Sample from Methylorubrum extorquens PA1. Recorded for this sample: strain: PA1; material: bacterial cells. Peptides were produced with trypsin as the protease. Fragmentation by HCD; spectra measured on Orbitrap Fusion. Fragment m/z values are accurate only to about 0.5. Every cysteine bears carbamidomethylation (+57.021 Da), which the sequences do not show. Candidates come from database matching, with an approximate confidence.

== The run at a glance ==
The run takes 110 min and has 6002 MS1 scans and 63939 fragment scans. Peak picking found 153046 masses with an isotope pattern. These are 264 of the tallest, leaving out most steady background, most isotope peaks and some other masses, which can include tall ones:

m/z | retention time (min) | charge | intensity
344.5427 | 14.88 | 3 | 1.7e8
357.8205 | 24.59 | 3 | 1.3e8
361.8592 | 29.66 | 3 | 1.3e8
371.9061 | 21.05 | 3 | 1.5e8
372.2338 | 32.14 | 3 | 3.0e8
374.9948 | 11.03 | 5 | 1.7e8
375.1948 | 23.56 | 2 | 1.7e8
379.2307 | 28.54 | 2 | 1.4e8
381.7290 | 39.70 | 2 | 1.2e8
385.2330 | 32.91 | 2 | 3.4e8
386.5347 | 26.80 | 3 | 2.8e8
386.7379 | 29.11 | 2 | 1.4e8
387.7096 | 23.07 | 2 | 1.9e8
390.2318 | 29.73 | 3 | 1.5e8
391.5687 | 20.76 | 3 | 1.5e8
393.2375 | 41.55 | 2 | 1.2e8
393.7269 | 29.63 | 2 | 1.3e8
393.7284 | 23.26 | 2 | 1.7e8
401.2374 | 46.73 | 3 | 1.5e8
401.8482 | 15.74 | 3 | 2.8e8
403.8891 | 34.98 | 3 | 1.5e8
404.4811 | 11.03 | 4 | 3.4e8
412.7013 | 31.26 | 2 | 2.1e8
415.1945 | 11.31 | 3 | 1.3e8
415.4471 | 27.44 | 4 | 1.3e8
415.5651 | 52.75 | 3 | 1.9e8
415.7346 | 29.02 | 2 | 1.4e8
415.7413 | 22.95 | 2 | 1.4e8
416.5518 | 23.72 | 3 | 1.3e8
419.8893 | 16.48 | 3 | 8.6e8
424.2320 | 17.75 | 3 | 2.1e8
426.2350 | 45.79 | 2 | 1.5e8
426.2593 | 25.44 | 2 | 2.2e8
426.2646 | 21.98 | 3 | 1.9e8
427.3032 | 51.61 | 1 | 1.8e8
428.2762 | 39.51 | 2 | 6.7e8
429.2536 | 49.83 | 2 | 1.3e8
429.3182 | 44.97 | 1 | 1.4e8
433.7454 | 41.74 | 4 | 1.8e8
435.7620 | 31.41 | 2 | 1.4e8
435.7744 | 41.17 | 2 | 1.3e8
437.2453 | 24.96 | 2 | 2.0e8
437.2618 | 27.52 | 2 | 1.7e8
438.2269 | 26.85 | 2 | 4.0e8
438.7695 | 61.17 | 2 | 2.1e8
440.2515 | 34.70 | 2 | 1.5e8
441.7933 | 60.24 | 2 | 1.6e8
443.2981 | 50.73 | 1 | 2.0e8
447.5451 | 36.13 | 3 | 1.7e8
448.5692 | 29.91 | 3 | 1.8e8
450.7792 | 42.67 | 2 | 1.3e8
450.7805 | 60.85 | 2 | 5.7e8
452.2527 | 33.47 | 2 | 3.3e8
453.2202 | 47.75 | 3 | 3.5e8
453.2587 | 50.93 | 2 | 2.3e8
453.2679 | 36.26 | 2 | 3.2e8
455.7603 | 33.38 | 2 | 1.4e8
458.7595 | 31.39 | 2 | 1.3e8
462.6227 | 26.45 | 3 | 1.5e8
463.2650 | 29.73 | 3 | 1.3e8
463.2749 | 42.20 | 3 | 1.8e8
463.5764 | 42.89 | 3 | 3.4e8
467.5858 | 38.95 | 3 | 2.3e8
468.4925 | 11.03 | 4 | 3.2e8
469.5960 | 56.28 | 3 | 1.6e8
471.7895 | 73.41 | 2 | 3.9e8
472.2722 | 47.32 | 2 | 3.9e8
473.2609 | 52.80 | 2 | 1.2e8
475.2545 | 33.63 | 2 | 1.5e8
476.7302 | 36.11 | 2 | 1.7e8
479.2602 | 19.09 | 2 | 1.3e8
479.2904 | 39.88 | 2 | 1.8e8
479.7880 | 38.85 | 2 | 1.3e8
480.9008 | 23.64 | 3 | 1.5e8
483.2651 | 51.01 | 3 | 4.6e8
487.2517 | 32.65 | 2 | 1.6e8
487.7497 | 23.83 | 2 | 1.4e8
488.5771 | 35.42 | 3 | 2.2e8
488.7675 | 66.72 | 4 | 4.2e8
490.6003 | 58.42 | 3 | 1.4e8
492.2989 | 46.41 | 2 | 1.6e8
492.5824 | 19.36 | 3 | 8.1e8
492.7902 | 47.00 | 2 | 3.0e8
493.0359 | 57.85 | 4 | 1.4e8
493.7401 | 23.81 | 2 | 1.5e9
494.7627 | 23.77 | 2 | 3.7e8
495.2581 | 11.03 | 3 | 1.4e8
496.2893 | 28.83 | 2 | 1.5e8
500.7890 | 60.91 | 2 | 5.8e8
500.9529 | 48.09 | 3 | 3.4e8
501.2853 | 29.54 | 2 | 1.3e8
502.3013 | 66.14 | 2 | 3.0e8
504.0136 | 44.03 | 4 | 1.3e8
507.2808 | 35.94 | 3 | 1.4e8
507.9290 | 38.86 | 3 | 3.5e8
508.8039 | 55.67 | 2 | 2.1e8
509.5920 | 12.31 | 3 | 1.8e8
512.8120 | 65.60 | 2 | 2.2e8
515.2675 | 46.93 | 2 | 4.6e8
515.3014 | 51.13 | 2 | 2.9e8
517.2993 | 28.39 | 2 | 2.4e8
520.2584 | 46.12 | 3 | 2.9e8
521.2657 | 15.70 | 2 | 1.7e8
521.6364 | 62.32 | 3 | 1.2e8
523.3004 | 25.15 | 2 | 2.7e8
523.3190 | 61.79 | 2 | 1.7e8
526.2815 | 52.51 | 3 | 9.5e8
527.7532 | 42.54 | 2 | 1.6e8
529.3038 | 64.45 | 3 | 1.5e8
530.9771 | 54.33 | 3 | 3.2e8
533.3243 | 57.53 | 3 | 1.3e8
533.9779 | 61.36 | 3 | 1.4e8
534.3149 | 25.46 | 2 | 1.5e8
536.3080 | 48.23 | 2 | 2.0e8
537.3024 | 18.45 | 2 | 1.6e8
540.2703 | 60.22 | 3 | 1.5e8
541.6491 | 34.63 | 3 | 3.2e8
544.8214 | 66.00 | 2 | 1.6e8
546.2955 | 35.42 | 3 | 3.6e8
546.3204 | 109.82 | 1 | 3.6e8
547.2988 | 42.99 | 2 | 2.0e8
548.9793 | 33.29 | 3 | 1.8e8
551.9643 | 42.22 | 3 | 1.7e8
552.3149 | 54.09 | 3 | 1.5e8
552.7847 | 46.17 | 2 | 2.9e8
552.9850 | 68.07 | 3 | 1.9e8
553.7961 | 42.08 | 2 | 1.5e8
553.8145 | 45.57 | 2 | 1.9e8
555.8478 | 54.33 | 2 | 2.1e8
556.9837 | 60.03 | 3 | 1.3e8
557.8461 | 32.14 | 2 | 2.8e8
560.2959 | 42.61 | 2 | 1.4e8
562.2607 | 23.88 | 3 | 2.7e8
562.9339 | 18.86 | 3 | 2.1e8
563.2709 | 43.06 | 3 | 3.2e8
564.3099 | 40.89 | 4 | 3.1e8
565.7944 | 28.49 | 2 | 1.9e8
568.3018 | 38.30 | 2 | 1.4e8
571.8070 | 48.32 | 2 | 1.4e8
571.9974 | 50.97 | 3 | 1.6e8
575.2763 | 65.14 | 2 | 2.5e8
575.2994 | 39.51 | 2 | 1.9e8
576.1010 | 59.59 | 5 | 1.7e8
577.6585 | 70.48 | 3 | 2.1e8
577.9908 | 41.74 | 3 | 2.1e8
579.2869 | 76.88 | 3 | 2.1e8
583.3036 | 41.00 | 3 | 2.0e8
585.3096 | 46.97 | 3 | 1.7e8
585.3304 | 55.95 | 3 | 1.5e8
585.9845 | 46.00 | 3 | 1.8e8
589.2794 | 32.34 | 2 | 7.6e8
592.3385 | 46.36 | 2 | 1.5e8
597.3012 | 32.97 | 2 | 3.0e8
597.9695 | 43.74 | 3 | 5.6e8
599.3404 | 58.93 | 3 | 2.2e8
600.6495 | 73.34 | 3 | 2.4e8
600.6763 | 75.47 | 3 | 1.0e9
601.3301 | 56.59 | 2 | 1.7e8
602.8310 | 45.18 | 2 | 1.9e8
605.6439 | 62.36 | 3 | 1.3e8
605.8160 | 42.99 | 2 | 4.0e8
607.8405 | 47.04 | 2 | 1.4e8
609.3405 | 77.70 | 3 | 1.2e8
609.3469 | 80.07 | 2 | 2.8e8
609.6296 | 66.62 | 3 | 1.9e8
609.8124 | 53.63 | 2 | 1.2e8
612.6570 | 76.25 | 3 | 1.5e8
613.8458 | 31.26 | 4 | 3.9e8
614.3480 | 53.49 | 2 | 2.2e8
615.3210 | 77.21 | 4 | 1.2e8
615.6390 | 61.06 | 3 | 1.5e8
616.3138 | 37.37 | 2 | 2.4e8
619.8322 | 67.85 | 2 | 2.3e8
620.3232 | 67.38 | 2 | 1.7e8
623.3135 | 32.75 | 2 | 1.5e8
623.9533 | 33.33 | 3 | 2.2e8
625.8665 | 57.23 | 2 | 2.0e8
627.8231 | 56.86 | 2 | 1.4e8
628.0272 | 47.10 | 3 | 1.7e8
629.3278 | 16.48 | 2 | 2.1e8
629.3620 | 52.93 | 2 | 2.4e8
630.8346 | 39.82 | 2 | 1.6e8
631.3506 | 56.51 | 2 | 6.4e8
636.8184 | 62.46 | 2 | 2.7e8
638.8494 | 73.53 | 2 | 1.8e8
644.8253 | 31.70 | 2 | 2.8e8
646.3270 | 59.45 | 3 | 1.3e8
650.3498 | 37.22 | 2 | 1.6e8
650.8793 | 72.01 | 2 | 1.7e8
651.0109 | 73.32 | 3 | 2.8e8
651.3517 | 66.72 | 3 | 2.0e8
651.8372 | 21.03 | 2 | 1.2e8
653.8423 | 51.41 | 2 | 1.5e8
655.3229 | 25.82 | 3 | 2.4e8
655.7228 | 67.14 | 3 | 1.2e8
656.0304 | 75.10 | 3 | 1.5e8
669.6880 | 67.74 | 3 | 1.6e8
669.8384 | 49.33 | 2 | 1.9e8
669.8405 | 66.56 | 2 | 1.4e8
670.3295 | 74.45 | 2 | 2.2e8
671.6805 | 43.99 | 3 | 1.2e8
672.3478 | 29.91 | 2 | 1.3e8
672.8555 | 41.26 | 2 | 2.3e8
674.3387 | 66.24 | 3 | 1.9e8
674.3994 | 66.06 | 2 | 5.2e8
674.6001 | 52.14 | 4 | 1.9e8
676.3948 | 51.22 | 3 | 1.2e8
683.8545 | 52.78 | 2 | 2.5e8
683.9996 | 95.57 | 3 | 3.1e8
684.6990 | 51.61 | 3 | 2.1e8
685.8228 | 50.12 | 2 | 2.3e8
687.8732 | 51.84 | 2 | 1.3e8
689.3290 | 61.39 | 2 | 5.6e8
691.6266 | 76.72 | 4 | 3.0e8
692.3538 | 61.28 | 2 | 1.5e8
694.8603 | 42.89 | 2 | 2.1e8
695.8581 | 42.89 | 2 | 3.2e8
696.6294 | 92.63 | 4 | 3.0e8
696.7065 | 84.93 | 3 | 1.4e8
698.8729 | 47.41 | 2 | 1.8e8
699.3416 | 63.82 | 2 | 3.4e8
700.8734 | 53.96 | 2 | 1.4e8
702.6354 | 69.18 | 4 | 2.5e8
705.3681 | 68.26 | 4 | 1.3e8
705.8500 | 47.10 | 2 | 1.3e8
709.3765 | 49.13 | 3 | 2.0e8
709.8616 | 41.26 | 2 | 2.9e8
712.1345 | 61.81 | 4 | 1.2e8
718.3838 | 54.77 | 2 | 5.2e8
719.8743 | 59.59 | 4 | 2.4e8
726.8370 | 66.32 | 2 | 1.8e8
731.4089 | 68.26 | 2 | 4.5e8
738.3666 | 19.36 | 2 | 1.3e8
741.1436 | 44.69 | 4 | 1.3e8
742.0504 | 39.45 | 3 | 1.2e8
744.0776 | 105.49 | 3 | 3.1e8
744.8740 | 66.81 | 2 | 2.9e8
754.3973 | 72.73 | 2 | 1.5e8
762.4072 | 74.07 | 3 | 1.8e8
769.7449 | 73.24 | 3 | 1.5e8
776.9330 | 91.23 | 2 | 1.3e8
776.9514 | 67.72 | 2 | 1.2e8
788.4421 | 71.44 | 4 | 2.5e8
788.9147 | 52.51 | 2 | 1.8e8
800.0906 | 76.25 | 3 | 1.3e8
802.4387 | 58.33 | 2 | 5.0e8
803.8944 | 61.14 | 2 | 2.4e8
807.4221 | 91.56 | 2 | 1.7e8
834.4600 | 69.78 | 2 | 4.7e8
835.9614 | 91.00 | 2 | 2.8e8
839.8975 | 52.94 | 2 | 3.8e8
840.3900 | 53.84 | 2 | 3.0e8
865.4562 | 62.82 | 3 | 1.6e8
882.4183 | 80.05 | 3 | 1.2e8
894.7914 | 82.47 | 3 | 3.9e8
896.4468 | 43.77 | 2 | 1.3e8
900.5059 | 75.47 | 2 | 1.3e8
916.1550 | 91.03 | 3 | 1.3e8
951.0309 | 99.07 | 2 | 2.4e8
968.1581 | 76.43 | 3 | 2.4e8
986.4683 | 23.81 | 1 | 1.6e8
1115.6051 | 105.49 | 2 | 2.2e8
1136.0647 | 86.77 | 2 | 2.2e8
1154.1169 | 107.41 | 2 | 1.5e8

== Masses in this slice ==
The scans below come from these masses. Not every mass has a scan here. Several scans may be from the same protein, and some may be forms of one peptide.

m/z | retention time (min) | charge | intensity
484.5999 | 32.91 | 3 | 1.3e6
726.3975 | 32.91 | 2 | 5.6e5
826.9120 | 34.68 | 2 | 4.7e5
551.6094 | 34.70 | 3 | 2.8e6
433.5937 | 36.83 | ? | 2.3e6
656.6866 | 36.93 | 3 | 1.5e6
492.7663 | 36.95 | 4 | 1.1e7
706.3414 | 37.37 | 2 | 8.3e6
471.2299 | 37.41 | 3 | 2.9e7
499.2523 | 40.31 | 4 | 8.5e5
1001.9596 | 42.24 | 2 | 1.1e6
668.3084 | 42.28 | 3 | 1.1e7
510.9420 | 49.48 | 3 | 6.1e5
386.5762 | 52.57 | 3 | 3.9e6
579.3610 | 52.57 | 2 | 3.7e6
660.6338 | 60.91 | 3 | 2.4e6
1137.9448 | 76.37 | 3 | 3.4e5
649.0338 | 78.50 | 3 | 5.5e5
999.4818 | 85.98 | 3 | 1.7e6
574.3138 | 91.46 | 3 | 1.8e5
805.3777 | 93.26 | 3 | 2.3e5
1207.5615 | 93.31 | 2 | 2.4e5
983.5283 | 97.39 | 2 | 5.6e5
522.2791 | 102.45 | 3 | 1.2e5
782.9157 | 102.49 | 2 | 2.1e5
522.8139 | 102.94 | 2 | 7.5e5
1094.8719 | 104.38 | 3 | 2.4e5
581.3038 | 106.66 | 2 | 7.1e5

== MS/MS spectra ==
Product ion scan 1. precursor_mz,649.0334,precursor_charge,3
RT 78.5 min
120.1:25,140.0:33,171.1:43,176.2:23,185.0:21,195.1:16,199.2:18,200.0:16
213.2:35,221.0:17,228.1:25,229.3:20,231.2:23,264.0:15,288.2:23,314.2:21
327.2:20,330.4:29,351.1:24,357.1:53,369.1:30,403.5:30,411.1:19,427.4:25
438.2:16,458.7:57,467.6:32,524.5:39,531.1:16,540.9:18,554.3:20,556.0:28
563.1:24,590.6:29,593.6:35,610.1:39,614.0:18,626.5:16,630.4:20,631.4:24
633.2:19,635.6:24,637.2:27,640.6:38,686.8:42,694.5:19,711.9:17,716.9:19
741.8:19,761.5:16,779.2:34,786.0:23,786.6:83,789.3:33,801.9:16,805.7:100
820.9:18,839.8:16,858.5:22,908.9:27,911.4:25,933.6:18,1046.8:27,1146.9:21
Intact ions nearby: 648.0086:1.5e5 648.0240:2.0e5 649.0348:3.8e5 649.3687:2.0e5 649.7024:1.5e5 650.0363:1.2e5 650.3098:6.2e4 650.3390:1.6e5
Assignment: ETGSPTLNVLQPVHALLR (0.90)
Protein: Putative pyruvate, phosphate dikinase regulatory protein (BK022_14095, A0A1S1P4X5, Methylorubrum extorquens)
Peak annotations: [(213.2, "b2-H2O"), (231.2, "b2"), (288.2, "b3 or y2"), (403.5, "y7^2"), (458.7, "y12^3"), (467.6, "y8^2"), (686.8, "b7 or y12^2"), (805.7, "y7"), (820.9, "b16-H2O^2 or y15-H2O^2"), (908.9, "y17^2"), (933.6, "y8"), (1046.8, "y9")]

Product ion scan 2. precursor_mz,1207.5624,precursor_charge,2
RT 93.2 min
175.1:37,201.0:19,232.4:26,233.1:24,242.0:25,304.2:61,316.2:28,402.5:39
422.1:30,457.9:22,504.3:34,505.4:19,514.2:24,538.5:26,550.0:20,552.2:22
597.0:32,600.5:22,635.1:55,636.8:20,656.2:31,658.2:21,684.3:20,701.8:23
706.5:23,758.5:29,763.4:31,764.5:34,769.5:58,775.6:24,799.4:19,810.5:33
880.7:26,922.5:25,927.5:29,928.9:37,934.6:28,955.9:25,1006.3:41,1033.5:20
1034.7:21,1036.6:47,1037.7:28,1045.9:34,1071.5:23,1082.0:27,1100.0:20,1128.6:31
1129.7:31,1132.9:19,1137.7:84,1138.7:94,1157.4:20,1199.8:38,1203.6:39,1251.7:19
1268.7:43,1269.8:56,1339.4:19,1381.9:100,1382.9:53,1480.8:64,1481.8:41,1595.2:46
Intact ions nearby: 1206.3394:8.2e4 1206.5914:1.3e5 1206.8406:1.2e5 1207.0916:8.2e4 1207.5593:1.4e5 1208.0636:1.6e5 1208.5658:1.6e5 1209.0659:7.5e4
Assignment: LQGTNCFLVLMTGSEGAMAEER (0.99)
Protein: CYTH domain-containing protein (Mchl_0832, B7L0M7, Methylorubrum extorquens)
Peak annotations: [(175.1, "y1"), (304.2, "y2"), (504.3, "y4"), (514.2, "b5"), (635.1, "y12^2 or y5"), (706.5, "y6"), (763.4, "y7"), (934.6, "b8"), (1033.5, "b9"), (1036.6, "y10"), (1037.7, "y10+i"), (1128.6, "b10-H2O"), (1129.7, "b10-NH3"), (1137.7, "y11"), (1251.7, "y12-NH3"), (1268.7, "y12"), (1381.9, "y13"), (1382.9, "y13+i"), (1480.8, "y14"), (1481.8, "y14+i")]

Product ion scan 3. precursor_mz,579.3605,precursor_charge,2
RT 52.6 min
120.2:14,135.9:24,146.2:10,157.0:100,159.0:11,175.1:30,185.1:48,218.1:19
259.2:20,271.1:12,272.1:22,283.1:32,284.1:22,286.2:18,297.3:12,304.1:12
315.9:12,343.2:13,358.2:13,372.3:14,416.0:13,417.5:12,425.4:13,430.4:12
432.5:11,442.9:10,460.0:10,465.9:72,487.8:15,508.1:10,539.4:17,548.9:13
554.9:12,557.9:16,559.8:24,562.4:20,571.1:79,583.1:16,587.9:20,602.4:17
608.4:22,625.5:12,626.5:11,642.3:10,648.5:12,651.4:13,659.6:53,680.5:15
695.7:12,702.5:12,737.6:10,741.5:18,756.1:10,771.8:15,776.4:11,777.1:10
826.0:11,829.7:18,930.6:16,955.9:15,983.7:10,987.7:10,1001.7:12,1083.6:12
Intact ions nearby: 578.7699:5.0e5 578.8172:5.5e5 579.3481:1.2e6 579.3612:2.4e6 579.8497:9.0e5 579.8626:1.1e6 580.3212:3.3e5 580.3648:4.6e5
Assignment: RFLVAPSLVR (0.99)
Protein: CYTH domain-containing protein (Mchl_0832, B7L0M7, Methylorubrum extorquens)
Peak annotations: [(120.2, "F immonium"), (157.0, "y1-H2O"), (175.1, "y1"), (286.2, "b2-H2O or y5^2"), (304.1, "b2"), (642.3, "y6"), (741.5, "y7"), (983.7, "b9"), (1001.7, "y9")]

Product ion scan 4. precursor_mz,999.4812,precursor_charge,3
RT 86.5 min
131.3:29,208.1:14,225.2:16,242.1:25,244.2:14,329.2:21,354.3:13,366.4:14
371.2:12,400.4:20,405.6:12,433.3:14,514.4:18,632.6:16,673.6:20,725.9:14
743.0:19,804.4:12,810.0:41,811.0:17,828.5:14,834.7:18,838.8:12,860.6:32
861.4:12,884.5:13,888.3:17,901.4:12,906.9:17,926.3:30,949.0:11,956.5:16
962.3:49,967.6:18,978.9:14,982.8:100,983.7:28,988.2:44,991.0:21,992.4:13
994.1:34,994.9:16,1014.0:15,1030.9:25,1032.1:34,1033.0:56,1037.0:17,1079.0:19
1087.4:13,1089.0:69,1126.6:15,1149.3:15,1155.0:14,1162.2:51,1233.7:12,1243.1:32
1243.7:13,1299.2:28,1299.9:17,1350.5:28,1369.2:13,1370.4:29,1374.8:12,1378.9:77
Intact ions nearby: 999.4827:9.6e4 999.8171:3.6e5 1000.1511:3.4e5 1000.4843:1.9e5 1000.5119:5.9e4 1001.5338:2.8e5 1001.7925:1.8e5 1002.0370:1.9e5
Assignment: LQGTNCFLVLMTGSEGAMAEERTEVPR (0.90)
Protein: CYTH domain-containing protein (Mchl_0832, B7L0M7, Methylorubrum extorquens)
Peak annotations: [(225.2, "b2-NH3"), (242.1, "b2"), (354.3, "y3-NH3"), (371.2, "y3"), (400.4, "b4"), (514.4, "b5"), (673.6, "y12^2"), (804.4, "b7-NH3"), (810.0, "y15^2"), (828.5, "y22^3"), (860.6, "y16^2"), (926.3, "y17^2"), (962.3, "y26^3"), (982.8, "y18^2"), (1032.1, "y19^2"), (1089.0, "y20^2"), (1162.2, "y21^2"), (1299.2, "y23^2")]

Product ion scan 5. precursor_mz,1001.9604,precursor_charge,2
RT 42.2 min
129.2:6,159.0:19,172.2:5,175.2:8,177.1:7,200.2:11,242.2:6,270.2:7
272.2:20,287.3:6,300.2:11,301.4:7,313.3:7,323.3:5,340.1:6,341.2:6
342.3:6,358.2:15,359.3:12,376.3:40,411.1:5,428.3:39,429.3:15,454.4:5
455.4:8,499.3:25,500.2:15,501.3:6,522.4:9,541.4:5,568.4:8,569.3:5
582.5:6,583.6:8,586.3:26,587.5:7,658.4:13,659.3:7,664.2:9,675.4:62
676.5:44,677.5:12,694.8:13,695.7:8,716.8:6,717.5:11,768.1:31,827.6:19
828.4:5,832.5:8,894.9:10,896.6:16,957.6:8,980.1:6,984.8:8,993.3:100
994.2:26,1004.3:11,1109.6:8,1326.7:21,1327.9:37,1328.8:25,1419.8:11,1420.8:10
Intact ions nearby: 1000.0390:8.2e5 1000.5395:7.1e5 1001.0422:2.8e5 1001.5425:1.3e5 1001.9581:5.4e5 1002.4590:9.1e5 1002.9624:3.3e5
Assignment: NPQEPGRDEEVTEAFER (0.98)
Protein: CYTH domain-containing protein (Mchl_0832, B7L0M7, Methylorubrum extorquens)
Peak annotations: [(175.2, "y1"), (287.3, "y2-NH3"), (323.3, "b3-NH3"), (340.1, "b3"), (522.4, "y4"), (768.1, "y13^2"), (832.5, "y14^2"), (896.6, "y15^2"), (993.3, "precursor-H2O^2"), (1109.6, "y9")]

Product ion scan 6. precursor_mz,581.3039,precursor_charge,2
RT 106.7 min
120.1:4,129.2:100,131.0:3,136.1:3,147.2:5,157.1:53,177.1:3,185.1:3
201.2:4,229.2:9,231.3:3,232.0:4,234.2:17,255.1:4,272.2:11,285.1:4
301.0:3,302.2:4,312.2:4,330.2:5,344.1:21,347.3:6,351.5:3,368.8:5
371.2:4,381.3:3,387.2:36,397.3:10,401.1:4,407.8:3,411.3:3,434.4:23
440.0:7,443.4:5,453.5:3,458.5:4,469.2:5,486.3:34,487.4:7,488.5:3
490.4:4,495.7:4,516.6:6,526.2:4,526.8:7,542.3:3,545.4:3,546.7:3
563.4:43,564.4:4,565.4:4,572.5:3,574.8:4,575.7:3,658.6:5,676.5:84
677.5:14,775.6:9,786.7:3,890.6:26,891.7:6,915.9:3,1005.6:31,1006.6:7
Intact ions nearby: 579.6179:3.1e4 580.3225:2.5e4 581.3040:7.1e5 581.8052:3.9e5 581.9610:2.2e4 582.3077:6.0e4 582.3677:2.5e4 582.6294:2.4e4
Assignment: [+43.0058]-IDDVIESLSK (0.90)
Protein: CYTH domain-containing protein (Mchl_0832, B7L0M7, Methylorubrum extorquens)
Peak annotations: [(129.2, "a1"), (147.2, "y1"), (157.1, "b1"), (234.2, "y2"), (272.2, "b2"), (347.3, "y3"), (387.2, "b3"), (434.4, "y4"), (486.3, "b4"), (487.4, "b4+i"), (545.4, "y5-H2O"), (563.4, "y5"), (564.4, "y5+i"), (676.5, "y6"), (677.5, "y6+i"), (775.6, "y7"), (890.6, "y8"), (891.7, "y8+i"), (1005.6, "y9"), (1006.6, "y9+i")]

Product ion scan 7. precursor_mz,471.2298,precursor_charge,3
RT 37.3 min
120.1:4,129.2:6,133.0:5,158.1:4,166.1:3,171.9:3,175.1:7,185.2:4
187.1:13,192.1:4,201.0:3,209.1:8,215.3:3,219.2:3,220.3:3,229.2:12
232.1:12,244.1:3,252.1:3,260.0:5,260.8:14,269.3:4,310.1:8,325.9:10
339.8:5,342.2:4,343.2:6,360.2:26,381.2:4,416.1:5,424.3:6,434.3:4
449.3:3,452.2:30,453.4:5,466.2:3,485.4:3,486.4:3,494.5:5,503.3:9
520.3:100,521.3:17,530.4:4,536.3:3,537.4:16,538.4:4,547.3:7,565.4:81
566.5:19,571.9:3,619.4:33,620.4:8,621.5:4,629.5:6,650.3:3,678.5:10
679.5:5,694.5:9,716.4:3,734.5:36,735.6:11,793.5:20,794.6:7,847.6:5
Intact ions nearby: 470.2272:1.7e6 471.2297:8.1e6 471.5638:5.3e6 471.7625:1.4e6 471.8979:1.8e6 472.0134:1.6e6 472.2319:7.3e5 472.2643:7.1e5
Assignment: AHGDALLDVCQGR (0.99)
Protein: CYTH domain-containing protein (Mchl_0832, B7L0M7, Methylorubrum extorquens)
Peak annotations: [(175.1, "y1"), (209.1, "b2"), (232.1, "y2"), (260.8, "y4^2"), (339.8, "b7^2"), (360.2, "y3"), (381.2, "b4"), (434.3, "b5-H2O"), (452.2, "b5"), (453.4, "b5+i"), (503.3, "y4-NH3"), (520.3, "y4"), (521.3, "y4+i"), (565.4, "b6"), (566.5, "b6+i"), (619.4, "y5"), (620.4, "y5+i"), (678.5, "b7"), (679.5, "b7+i"), (734.5, "y6"), (735.6, "y6+i"), (793.5, "b8"), (794.6, "b8+i"), (847.6, "y7")]

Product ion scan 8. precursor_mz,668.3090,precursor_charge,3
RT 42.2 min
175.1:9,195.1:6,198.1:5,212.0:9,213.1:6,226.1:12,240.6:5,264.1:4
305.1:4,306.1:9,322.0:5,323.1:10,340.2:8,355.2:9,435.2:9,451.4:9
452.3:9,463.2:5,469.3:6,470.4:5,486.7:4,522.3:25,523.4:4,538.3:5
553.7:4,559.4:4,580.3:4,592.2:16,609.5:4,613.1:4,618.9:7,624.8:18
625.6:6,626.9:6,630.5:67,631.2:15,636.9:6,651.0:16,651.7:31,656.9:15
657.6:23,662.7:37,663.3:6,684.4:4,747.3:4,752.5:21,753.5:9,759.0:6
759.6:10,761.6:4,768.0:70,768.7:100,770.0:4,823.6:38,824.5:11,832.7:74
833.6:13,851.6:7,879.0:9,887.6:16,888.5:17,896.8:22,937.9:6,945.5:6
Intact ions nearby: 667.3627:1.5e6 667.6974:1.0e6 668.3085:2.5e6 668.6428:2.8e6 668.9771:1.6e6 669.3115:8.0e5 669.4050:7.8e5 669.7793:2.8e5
Same neutral mass as scan 5, in a different charge state and at about the same time. The peaks in common include that scan's b3, y1, y4, y13^2, y14^2 and y15^2.
Assignment: NPQEPGRDEEVTEAFER (0.99)
Protein: CYTH domain-containing protein (Mchl_0832, B7L0M7, Methylorubrum extorquens)
Peak annotations: [(175.1, "y1"), (195.1, "b2-NH3"), (212.0, "b2"), (340.2, "b3"), (451.4, "y3"), (452.3, "b4-NH3"), (469.3, "b4"), (522.3, "y4"), (523.4, "y4+i"), (613.1, "y10^2"), (630.5, "y16^3"), (651.7, "y5"), (662.7, "precursor-H2O^3"), (752.5, "y6"), (753.5, "y6+i"), (768.0, "y13^2"), (823.6, "y14-H2O^2"), (832.7, "y14^2"), (851.6, "y7"), (887.6, "y15-H2O^2"), (896.8, "y15^2")]

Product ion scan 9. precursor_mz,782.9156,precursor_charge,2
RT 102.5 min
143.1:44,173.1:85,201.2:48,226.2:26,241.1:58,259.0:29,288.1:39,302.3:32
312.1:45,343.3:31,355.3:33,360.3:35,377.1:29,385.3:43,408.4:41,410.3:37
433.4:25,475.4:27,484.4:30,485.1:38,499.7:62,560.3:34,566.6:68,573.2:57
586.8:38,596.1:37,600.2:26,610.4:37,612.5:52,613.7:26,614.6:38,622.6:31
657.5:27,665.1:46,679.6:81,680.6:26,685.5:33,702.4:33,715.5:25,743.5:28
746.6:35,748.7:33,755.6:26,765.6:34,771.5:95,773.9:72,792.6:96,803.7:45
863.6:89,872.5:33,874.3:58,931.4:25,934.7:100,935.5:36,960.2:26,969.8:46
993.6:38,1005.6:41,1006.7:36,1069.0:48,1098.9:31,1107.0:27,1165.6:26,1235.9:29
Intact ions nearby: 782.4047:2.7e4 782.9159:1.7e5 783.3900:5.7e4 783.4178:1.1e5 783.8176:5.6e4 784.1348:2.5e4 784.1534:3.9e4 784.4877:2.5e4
Assignment: SIEETAAAILDLYR (0.99)
Protein: Putative pyruvate, phosphate dikinase regulatory protein (BK022_14095, A0A1S1P4X5, Methylorubrum extorquens)
Peak annotations: [(201.2, "b2"), (302.3, "a3"), (433.4, "y3-H2O"), (560.3, "b5"), (566.6, "y4"), (679.6, "y5"), (680.6, "y5+i"), (755.6, "b8-H2O"), (773.9, "precursor-H2O^2"), (792.6, "y6"), (863.6, "y7"), (934.7, "y8"), (935.5, "y8+i"), (1005.6, "y9"), (1235.9, "y11")]

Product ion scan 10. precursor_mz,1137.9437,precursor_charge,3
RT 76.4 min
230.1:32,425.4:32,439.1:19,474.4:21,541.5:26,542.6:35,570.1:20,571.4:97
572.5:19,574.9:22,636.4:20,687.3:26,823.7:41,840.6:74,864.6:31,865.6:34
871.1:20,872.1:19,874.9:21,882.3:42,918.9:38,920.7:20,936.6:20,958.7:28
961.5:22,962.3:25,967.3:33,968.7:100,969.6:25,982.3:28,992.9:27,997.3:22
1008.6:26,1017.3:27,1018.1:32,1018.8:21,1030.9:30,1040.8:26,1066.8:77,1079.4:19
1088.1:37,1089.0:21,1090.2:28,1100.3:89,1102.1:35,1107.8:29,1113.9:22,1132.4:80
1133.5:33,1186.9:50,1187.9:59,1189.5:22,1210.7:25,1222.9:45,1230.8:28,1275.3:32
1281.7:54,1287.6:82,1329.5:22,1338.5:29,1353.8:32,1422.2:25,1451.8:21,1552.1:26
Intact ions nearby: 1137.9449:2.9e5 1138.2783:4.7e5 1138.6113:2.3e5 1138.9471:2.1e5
Assignment: DTPARPPEPPKPAPVPDALLAAAVAEPATPPETK (0.90)
Protein: CYTH domain-containing protein (Mchl_0832, B7L0M7, Methylorubrum extorquens)
Peak annotations: [(474.4, "y4"), (541.5, "b5"), (571.4, "y5"), (572.5, "y5+i"), (840.6, "y8"), (864.6, "b8"), (882.3, "b17^2"), (961.5, "b9"), (1030.9, "b20^2"), (1040.8, "y10"), (1102.1, "b22^2"), (1113.9, "y23^2"), (1132.4, "precursor-H2O^3"), (1186.9, "b24^2"), (1210.7, "y12"), (1281.7, "y13"), (1451.8, "b14")]

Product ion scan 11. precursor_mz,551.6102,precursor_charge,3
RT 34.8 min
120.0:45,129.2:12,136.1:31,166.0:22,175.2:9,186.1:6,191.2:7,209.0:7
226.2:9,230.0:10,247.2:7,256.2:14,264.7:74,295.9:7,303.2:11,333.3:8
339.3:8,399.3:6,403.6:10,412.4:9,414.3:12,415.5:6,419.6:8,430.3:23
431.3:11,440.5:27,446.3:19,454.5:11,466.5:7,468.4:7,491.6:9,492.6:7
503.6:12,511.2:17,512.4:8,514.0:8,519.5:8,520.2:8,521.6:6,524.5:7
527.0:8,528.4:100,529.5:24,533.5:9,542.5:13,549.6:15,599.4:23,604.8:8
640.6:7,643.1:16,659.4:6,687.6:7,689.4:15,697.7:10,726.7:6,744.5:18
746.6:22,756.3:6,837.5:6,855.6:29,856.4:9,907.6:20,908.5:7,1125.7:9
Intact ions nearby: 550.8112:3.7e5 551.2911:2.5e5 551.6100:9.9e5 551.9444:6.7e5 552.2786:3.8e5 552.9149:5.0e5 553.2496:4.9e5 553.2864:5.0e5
Assignment: GGSRVTEGYFAPQAGR (0.99)
Protein: CYTH domain-containing protein (Mchl_0832, B7L0M7, Methylorubrum extorquens)
Peak annotations: [(120.0, "F immonium"), (136.1, "Y immonium"), (175.2, "y1"), (264.7, "y5^2"), (303.2, "y3"), (414.3, "y4-NH3"), (454.5, "b9^2"), (528.4, "y5"), (529.5, "y5+i"), (599.4, "y6"), (726.7, "y13^2"), (744.5, "b8"), (746.6, "y7"), (907.6, "b9"), (908.5, "b9+i"), (1125.7, "b11")]

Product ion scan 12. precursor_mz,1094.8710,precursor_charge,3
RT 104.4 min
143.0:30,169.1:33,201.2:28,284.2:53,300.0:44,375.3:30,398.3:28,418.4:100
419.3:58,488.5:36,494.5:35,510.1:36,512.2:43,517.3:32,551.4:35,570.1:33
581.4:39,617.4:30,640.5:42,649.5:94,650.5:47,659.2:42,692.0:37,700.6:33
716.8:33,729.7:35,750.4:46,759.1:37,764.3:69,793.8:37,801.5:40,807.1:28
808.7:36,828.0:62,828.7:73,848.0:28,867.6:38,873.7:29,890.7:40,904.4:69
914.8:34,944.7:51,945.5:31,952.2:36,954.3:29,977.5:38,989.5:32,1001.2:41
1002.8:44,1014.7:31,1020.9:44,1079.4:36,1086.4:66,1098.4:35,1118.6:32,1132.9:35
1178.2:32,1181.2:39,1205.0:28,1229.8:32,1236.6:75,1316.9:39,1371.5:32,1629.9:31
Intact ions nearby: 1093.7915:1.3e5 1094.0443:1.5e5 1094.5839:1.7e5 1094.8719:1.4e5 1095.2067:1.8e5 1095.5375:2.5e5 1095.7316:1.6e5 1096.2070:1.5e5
Assignment: IDAMNFTLAHDDGNLPADLDEADVVLVGVSR (0.90)
Protein: Putative pyruvate, phosphate dikinase regulatory protein (BK022_14095, A0A1S1P4X5, Methylorubrum extorquens)
Peak annotations: [(201.2, "a2"), (418.4, "y4"), (517.3, "y5"), (729.7, "y7"), (828.0, "y16^2"), (828.7, "y8"), (977.5, "b9"), (1014.7, "y10"), (1229.8, "b11")]

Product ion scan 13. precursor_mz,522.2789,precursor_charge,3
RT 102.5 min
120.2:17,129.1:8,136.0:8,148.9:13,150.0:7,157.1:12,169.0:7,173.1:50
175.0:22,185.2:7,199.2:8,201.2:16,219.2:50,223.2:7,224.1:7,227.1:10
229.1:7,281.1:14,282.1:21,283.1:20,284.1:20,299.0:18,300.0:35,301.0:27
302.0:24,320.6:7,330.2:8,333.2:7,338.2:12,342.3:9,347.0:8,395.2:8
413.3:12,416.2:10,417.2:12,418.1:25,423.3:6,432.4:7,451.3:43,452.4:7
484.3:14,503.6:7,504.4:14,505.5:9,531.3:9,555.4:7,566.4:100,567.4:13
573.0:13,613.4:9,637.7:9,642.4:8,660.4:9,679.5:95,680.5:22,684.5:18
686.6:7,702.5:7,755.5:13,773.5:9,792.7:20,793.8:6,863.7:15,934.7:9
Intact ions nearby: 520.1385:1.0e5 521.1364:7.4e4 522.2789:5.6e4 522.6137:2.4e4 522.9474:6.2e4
Same neutral mass as scan 9, in a different charge state and at about the same time. The peaks in common include that scan's b2, y4, y5, y6, y7 and y8.
Assignment: SIEETAAAILDLYR (0.99)
Protein: Putative pyruvate, phosphate dikinase regulatory protein (BK022_14095, A0A1S1P4X5, Methylorubrum extorquens)
Peak annotations: [(173.1, "a2"), (201.2, "b2"), (330.2, "b3"), (338.2, "y2"), (432.4, "y7^2"), (451.3, "y3"), (452.4, "y3+i"), (503.6, "y9^2"), (566.4, "y4"), (567.4, "y4+i"), (613.4, "b6-H2O"), (679.5, "y5"), (680.5, "y5+i"), (702.5, "b7"), (755.5, "b8-H2O"), (773.5, "b8"), (792.7, "y6"), (793.8, "y6+i"), (863.7, "y7"), (934.7, "y8")]

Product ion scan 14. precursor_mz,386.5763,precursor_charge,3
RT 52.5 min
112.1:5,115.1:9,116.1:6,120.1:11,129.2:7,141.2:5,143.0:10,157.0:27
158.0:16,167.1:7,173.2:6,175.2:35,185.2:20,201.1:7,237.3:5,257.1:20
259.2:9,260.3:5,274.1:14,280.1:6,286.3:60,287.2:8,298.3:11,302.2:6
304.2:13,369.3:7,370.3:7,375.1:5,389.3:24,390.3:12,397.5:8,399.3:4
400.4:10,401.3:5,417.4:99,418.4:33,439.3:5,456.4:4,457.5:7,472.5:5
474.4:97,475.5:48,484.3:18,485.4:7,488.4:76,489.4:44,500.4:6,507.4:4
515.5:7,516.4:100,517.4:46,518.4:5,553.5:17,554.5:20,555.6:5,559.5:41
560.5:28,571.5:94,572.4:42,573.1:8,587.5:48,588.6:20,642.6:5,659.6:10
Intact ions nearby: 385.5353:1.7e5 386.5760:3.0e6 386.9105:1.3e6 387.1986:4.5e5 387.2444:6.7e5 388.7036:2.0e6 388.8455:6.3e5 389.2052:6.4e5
Same neutral mass as scan 3, in a different charge state and at about the same time. Shared peaks include that scan's b2, y1 and y6.
Assignment: RFLVAPSLVR (0.99)
Protein: CYTH domain-containing protein (Mchl_0832, B7L0M7, Methylorubrum extorquens)
Peak annotations: [(120.1, "F immonium"), (129.2, "a1"), (175.2, "y1"), (286.3, "y5^2"), (304.2, "b2"), (369.3, "y3-H2O"), (370.3, "y3-NH3"), (389.3, "a3"), (399.3, "b3-H2O"), (400.4, "b3-NH3"), (417.4, "b3"), (418.4, "b3+i"), (456.4, "y4-H2O"), (474.4, "y4"), (516.4, "b4"), (517.4, "b4+i"), (571.5, "y5"), (572.4, "y5+i"), (587.5, "b5"), (588.6, "b5+i"), (642.6, "y6")]

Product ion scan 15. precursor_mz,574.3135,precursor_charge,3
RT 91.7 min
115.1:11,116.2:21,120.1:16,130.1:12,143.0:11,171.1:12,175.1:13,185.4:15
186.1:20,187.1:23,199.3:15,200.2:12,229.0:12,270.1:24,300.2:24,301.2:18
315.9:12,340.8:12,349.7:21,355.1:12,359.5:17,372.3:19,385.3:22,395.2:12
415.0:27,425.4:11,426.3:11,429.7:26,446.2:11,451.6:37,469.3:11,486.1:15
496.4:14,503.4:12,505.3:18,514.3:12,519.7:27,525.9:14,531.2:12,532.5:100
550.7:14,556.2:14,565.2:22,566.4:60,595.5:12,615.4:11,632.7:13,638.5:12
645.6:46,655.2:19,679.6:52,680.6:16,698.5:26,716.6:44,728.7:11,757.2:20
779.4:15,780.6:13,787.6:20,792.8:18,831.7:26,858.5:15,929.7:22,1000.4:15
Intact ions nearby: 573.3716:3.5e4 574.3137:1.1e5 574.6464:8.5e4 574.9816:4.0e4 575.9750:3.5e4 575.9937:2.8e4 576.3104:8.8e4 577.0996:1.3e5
Compared with scan 9, this peptide measures about 156.10 Da heavier. Shared peaks include scan 9's y4, y5 and y6. Moved by the same mass: scan 9's b5 to 716.6 (b6 here).
Assignment: RSIEETAAAILDLYR (0.98)
Protein: Putative pyruvate, phosphate dikinase regulatory protein (BK022_14095, A0A1S1P4X5, Methylorubrum extorquens)
Peak annotations: [(451.6, "y3"), (566.4, "y4"), (615.4, "b5"), (679.6, "y5"), (680.6, "y5+i"), (698.5, "b6-H2O"), (716.6, "b6"), (787.6, "b7"), (792.8, "y6"), (929.7, "b9")]

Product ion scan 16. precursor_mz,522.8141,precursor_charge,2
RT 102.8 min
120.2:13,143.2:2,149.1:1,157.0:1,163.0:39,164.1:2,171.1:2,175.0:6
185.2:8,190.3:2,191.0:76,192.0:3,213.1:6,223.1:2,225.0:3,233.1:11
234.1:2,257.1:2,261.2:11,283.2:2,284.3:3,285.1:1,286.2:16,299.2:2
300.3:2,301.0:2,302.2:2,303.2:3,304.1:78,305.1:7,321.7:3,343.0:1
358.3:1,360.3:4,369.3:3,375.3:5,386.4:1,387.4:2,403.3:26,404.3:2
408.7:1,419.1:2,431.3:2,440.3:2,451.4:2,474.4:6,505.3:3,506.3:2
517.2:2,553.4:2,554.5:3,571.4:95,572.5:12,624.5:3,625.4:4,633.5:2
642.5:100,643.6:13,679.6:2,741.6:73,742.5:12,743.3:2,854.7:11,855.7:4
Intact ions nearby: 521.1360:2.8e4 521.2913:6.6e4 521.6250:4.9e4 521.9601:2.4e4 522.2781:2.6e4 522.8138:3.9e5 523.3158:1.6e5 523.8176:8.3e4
Against scan 3, the neutral mass is about 113.09 Da lighter. Recurring here: scan 3's y6 and y7. Shifted by that mass: that scan's b2 to 191.0 (b1 here).
Assignment: [+43.0058]-FLVAPSLVR (0.90)
Protein: CYTH domain-containing protein (Mchl_0832, B7L0M7, Methylorubrum extorquens)
Peak annotations: [(120.2, "F immonium"), (163.0, "a1"), (191.0, "b1"), (286.2, "b2-H2O"), (304.1, "b2"), (369.3, "y3-H2O"), (375.3, "a3"), (387.4, "y3"), (403.3, "b3"), (404.3, "b3+i"), (571.4, "y5"), (572.5, "y5+i"), (624.5, "y6-H2O"), (625.4, "y6-NH3"), (642.5, "y6"), (643.6, "y6+i"), (741.6, "y7"), (742.5, "y7+i"), (854.7, "y8"), (855.7, "y8+i")]

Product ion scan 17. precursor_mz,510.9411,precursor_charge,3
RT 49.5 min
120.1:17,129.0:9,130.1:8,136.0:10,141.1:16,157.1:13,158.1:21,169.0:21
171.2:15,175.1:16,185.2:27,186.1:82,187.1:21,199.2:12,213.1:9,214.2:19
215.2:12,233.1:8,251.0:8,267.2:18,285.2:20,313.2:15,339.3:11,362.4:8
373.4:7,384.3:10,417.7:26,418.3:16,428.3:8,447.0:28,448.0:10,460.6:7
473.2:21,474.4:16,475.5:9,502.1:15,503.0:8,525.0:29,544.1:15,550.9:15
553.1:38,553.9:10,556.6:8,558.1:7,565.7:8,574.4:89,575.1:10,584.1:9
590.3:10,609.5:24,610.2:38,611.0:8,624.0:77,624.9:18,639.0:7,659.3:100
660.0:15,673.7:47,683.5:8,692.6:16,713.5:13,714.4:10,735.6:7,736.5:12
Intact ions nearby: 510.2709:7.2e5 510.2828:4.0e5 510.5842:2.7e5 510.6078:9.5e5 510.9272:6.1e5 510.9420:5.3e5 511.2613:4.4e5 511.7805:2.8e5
Assignment: unidentified

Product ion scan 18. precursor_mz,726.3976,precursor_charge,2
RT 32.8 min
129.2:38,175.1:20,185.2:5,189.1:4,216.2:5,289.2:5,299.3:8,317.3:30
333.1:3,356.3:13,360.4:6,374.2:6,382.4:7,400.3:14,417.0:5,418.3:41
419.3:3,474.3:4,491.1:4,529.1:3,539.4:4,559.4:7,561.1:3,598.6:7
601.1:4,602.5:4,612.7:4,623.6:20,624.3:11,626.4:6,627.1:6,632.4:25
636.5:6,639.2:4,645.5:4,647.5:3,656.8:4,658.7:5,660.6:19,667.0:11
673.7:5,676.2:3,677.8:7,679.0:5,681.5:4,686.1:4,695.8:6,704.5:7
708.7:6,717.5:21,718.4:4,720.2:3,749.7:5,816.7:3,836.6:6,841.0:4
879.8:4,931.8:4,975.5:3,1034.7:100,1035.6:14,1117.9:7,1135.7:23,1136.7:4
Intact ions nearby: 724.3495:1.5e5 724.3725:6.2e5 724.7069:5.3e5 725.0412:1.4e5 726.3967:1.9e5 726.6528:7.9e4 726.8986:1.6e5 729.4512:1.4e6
Assignment: TSKTPTSIYLANR (0.99)
Protein: Putative pyruvate, phosphate dikinase regulatory protein (BK022_14095, A0A1S1P4X5, Methylorubrum extorquens)
Peak annotations: [(175.1, "y1"), (189.1, "b2"), (299.3, "b3-H2O"), (317.3, "b3"), (360.4, "y3"), (400.3, "b4-H2O"), (418.3, "b4"), (419.3, "b4+i"), (623.6, "y11-H2O^2"), (632.4, "y11^2"), (636.5, "y5"), (667.0, "y12-H2O^2"), (717.5, "precursor-H2O^2"), (836.6, "y7"), (1034.7, "y9"), (1035.6, "y9+i"), (1135.7, "y10"), (1136.7, "y10+i")]

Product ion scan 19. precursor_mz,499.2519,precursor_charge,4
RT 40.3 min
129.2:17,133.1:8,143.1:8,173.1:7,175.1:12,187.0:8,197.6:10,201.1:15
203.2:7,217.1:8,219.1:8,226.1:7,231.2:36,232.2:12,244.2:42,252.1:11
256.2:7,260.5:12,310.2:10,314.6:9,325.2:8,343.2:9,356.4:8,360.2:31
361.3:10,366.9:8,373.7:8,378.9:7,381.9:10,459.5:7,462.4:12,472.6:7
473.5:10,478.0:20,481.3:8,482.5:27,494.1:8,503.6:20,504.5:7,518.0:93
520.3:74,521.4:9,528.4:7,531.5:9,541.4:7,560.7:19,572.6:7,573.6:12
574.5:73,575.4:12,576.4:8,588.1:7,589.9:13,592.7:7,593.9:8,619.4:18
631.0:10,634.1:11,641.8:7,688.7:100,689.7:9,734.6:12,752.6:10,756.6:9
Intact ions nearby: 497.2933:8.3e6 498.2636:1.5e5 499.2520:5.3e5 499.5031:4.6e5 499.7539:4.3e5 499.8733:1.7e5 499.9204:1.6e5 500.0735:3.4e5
Against scan 7, this peptide measures about 582.31 Da heavier. The peaks in common include that scan's y1, y2, y3, y4 and y5. Moved by the same mass, divided by the ion's charge: scan 7's b7^2 to 631.0 (b12^2 here).
Assignment: TEVPRAHGDALLDVCQGR (0.99)
Protein: CYTH domain-containing protein (Mchl_0832, B7L0M7, Methylorubrum extorquens)
Peak annotations: [(175.1, "y1"), (203.2, "a2"), (231.2, "b2"), (232.2, "y2"), (310.2, "y5^2"), (343.2, "y3-NH3"), (360.2, "y3"), (361.3, "y3+i"), (473.5, "b9-H2O^2"), (482.5, "b9^2"), (518.0, "b10^2"), (520.3, "y4"), (521.4, "y4+i"), (574.5, "b11^2"), (619.4, "y5"), (631.0, "b12^2"), (688.7, "b13^2")]

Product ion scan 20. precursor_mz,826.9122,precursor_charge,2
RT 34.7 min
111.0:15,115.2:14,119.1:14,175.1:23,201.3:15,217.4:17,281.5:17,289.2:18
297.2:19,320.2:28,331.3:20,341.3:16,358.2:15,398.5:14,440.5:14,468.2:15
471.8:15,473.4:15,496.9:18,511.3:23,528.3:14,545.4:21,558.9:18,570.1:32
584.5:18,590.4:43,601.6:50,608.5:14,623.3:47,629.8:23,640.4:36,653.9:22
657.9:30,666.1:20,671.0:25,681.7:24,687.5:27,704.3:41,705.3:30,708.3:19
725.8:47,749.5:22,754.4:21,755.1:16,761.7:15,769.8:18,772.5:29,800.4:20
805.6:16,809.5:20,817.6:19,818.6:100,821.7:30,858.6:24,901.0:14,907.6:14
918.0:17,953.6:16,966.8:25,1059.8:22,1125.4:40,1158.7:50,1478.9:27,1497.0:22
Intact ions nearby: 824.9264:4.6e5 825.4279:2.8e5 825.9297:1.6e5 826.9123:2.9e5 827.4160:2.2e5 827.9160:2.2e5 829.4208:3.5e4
Same neutral mass as scan 11, in a different charge state and at about the same time. Recurring here: that scan's b9, b11, y1 and y5.
Assignment: GGSRVTEGYFAPQAGR (0.90)
Protein: CYTH domain-containing protein (Mchl_0832, B7L0M7, Methylorubrum extorquens)
Peak annotations: [(115.2, "b2"), (175.1, "y1"), (341.3, "b4-NH3"), (358.2, "b4"), (440.5, "b5-NH3"), (528.3, "y5"), (687.5, "b7"), (907.6, "b9"), (966.8, "y9"), (1125.4, "b11"), (1478.9, "b15")]

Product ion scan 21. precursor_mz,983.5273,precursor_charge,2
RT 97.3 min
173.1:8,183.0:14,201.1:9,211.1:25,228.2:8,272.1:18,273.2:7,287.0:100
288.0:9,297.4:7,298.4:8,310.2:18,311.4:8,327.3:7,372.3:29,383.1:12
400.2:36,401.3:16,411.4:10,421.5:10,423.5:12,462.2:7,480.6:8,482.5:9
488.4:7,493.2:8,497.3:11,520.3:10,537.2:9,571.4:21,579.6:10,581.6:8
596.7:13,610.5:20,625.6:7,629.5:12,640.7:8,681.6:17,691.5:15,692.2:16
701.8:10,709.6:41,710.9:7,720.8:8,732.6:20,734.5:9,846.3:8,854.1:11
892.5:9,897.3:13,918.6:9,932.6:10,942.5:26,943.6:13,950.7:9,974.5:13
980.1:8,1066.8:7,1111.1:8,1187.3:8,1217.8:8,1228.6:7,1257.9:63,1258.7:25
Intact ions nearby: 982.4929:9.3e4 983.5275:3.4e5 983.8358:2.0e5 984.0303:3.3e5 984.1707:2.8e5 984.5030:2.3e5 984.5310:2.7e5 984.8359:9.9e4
Assignment: TANLPLVPSMPLPPSFER (0.99)
Protein: Putative pyruvate, phosphate dikinase regulatory protein (BK022_14095, A0A1S1P4X5, Methylorubrum extorquens)
Peak annotations: [(173.1, "b2"), (287.0, "b3"), (372.3, "a4"), (400.2, "b4"), (480.6, "b5-NH3"), (497.3, "b5"), (520.3, "y4-H2O"), (610.5, "b6"), (629.5, "y11^2"), (681.6, "a7"), (691.5, "b7-H2O"), (709.6, "b7"), (732.6, "y6"), (942.5, "y8"), (943.6, "y8+i"), (974.5, "precursor-H2O^2"), (1217.8, "b12-NH3"), (1257.9, "y11"), (1258.7, "y11+i")]

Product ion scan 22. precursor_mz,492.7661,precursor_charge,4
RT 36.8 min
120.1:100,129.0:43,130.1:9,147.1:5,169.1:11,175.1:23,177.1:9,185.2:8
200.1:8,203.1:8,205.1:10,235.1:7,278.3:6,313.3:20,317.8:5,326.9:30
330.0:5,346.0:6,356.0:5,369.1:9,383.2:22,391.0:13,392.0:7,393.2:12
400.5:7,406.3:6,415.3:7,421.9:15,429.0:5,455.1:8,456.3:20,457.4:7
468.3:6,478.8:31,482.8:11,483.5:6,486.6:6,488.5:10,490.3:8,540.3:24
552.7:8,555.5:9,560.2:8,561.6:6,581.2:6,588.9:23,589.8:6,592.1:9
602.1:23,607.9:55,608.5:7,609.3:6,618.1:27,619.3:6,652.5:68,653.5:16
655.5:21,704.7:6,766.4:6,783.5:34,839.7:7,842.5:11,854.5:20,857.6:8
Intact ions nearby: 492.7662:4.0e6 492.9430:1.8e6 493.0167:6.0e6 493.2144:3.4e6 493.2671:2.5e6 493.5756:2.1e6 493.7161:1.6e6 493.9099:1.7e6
Assignment: FGSNRPPFTPSKPVSPPR (0.99)
Protein: CYTH domain-containing protein (Mchl_0832, B7L0M7, Methylorubrum extorquens)
Peak annotations: [(120.1, "F immonium"), (175.1, "y1"), (177.1, "a2"), (185.2, "y3^2"), (205.1, "b2"), (278.3, "y5^2"), (326.9, "y6^2"), (369.1, "y3"), (391.0, "y7^2"), (406.3, "b4"), (456.3, "y4"), (457.4, "y4+i"), (482.8, "y9^2"), (488.5, "precursor-H2O^4"), (555.5, "y5"), (588.9, "y16^3"), (607.9, "y17^3"), (652.5, "y6"), (653.5, "y6+i"), (655.5, "y12^2")]

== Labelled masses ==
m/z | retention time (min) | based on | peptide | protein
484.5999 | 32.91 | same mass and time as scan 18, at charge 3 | TSKTPTSIYLANR | Putative pyruvate, phosphate dikinase regulatory protein (A0A1S1P4X5)
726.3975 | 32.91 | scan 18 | TSKTPTSIYLANR | Putative pyruvate, phosphate dikinase regulatory protein (A0A1S1P4X5)
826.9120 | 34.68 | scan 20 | GGSRVTEGYFAPQAGR | CYTH domain-containing protein (B7L0M7)
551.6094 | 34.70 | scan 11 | GGSRVTEGYFAPQAGR | CYTH domain-containing protein (B7L0M7)
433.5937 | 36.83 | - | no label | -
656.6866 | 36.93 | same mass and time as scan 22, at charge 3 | FGSNRPPFTPSKPVSPPR | CYTH domain-containing protein (B7L0M7)
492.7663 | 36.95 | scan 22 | FGSNRPPFTPSKPVSPPR | CYTH domain-containing protein (B7L0M7)
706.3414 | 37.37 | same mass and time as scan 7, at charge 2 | AHGDALLDVCQGR | CYTH domain-containing protein (B7L0M7)
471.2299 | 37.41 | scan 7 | AHGDALLDVCQGR | CYTH domain-containing protein (B7L0M7)
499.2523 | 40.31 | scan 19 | TEVPRAHGDALLDVCQGR | CYTH domain-containing protein (B7L0M7)
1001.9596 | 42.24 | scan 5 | NPQEPGRDEEVTEAFER | CYTH domain-containing protein (B7L0M7)
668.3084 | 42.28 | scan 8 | NPQEPGRDEEVTEAFER | CYTH domain-containing protein (B7L0M7)
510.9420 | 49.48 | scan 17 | no label | -
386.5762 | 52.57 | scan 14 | RFLVAPSLVR | CYTH domain-containing protein (B7L0M7)
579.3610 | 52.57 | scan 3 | RFLVAPSLVR | CYTH domain-containing protein (B7L0M7)
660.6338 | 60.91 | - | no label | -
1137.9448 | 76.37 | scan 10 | DTPARPPEPPKPAPVPDALLAAAVAEPATPPETK | CYTH domain-containing protein (B7L0M7)
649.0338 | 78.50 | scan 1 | ETGSPTLNVLQPVHALLR | Putative pyruvate, phosphate dikinase regulatory protein (A0A1S1P4X5)
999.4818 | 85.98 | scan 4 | LQGTNCFLVLMTGSEGAMAEERTEVPR | CYTH domain-containing protein (B7L0M7)
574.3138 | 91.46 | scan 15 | RSIEETAAAILDLYR | Putative pyruvate, phosphate dikinase regulatory protein (A0A1S1P4X5)
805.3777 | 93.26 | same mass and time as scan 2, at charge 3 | LQGTNCFLVLMTGSEGAMAEER | CYTH domain-containing protein (B7L0M7)
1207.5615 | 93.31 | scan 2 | LQGTNCFLVLMTGSEGAMAEER | CYTH domain-containing protein (B7L0M7)
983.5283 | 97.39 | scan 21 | TANLPLVPSMPLPPSFER | Putative pyruvate, phosphate dikinase regulatory protein (A0A1S1P4X5)
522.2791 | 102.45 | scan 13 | SIEETAAAILDLYR | Putative pyruvate, phosphate dikinase regulatory protein (A0A1S1P4X5)
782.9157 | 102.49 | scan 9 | SIEETAAAILDLYR | Putative pyruvate, phosphate dikinase regulatory protein (A0A1S1P4X5)
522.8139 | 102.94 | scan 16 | [+43.0058]-FLVAPSLVR | CYTH domain-containing protein (B7L0M7)
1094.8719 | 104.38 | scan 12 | IDAMNFTLAHDDGNLPADLDEADVVLVGVSR | Putative pyruvate, phosphate dikinase regulatory protein (A0A1S1P4X5)
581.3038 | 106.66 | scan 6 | [+43.0058]-IDDVIESLSK | CYTH domain-containing protein (B7L0M7)

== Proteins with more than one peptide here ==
- Scans 1, 9, 12, 13, 15, 18 and 21: 6 peptides of Putative pyruvate, phosphate dikinase regulatory protein (BK022_14095, A0A1S1P4X5, Methylorubrum extorquens). These scans cover residues 82-99, 124-167, 171-188 and 253-267 of its 276 residues.
- Scans 2, 3, 4, 5, 6, 7, 8, 10, 11, 14, 16, 19, 20 and 22: 11 peptides of CYTH domain-containing protein (Mchl_0832, B7L0M7, Methylorubrum extorquens). These scans cover residues 6-15, 22-37, 43-82, 175-226, 307-316 and 324-340 of its 351 residues.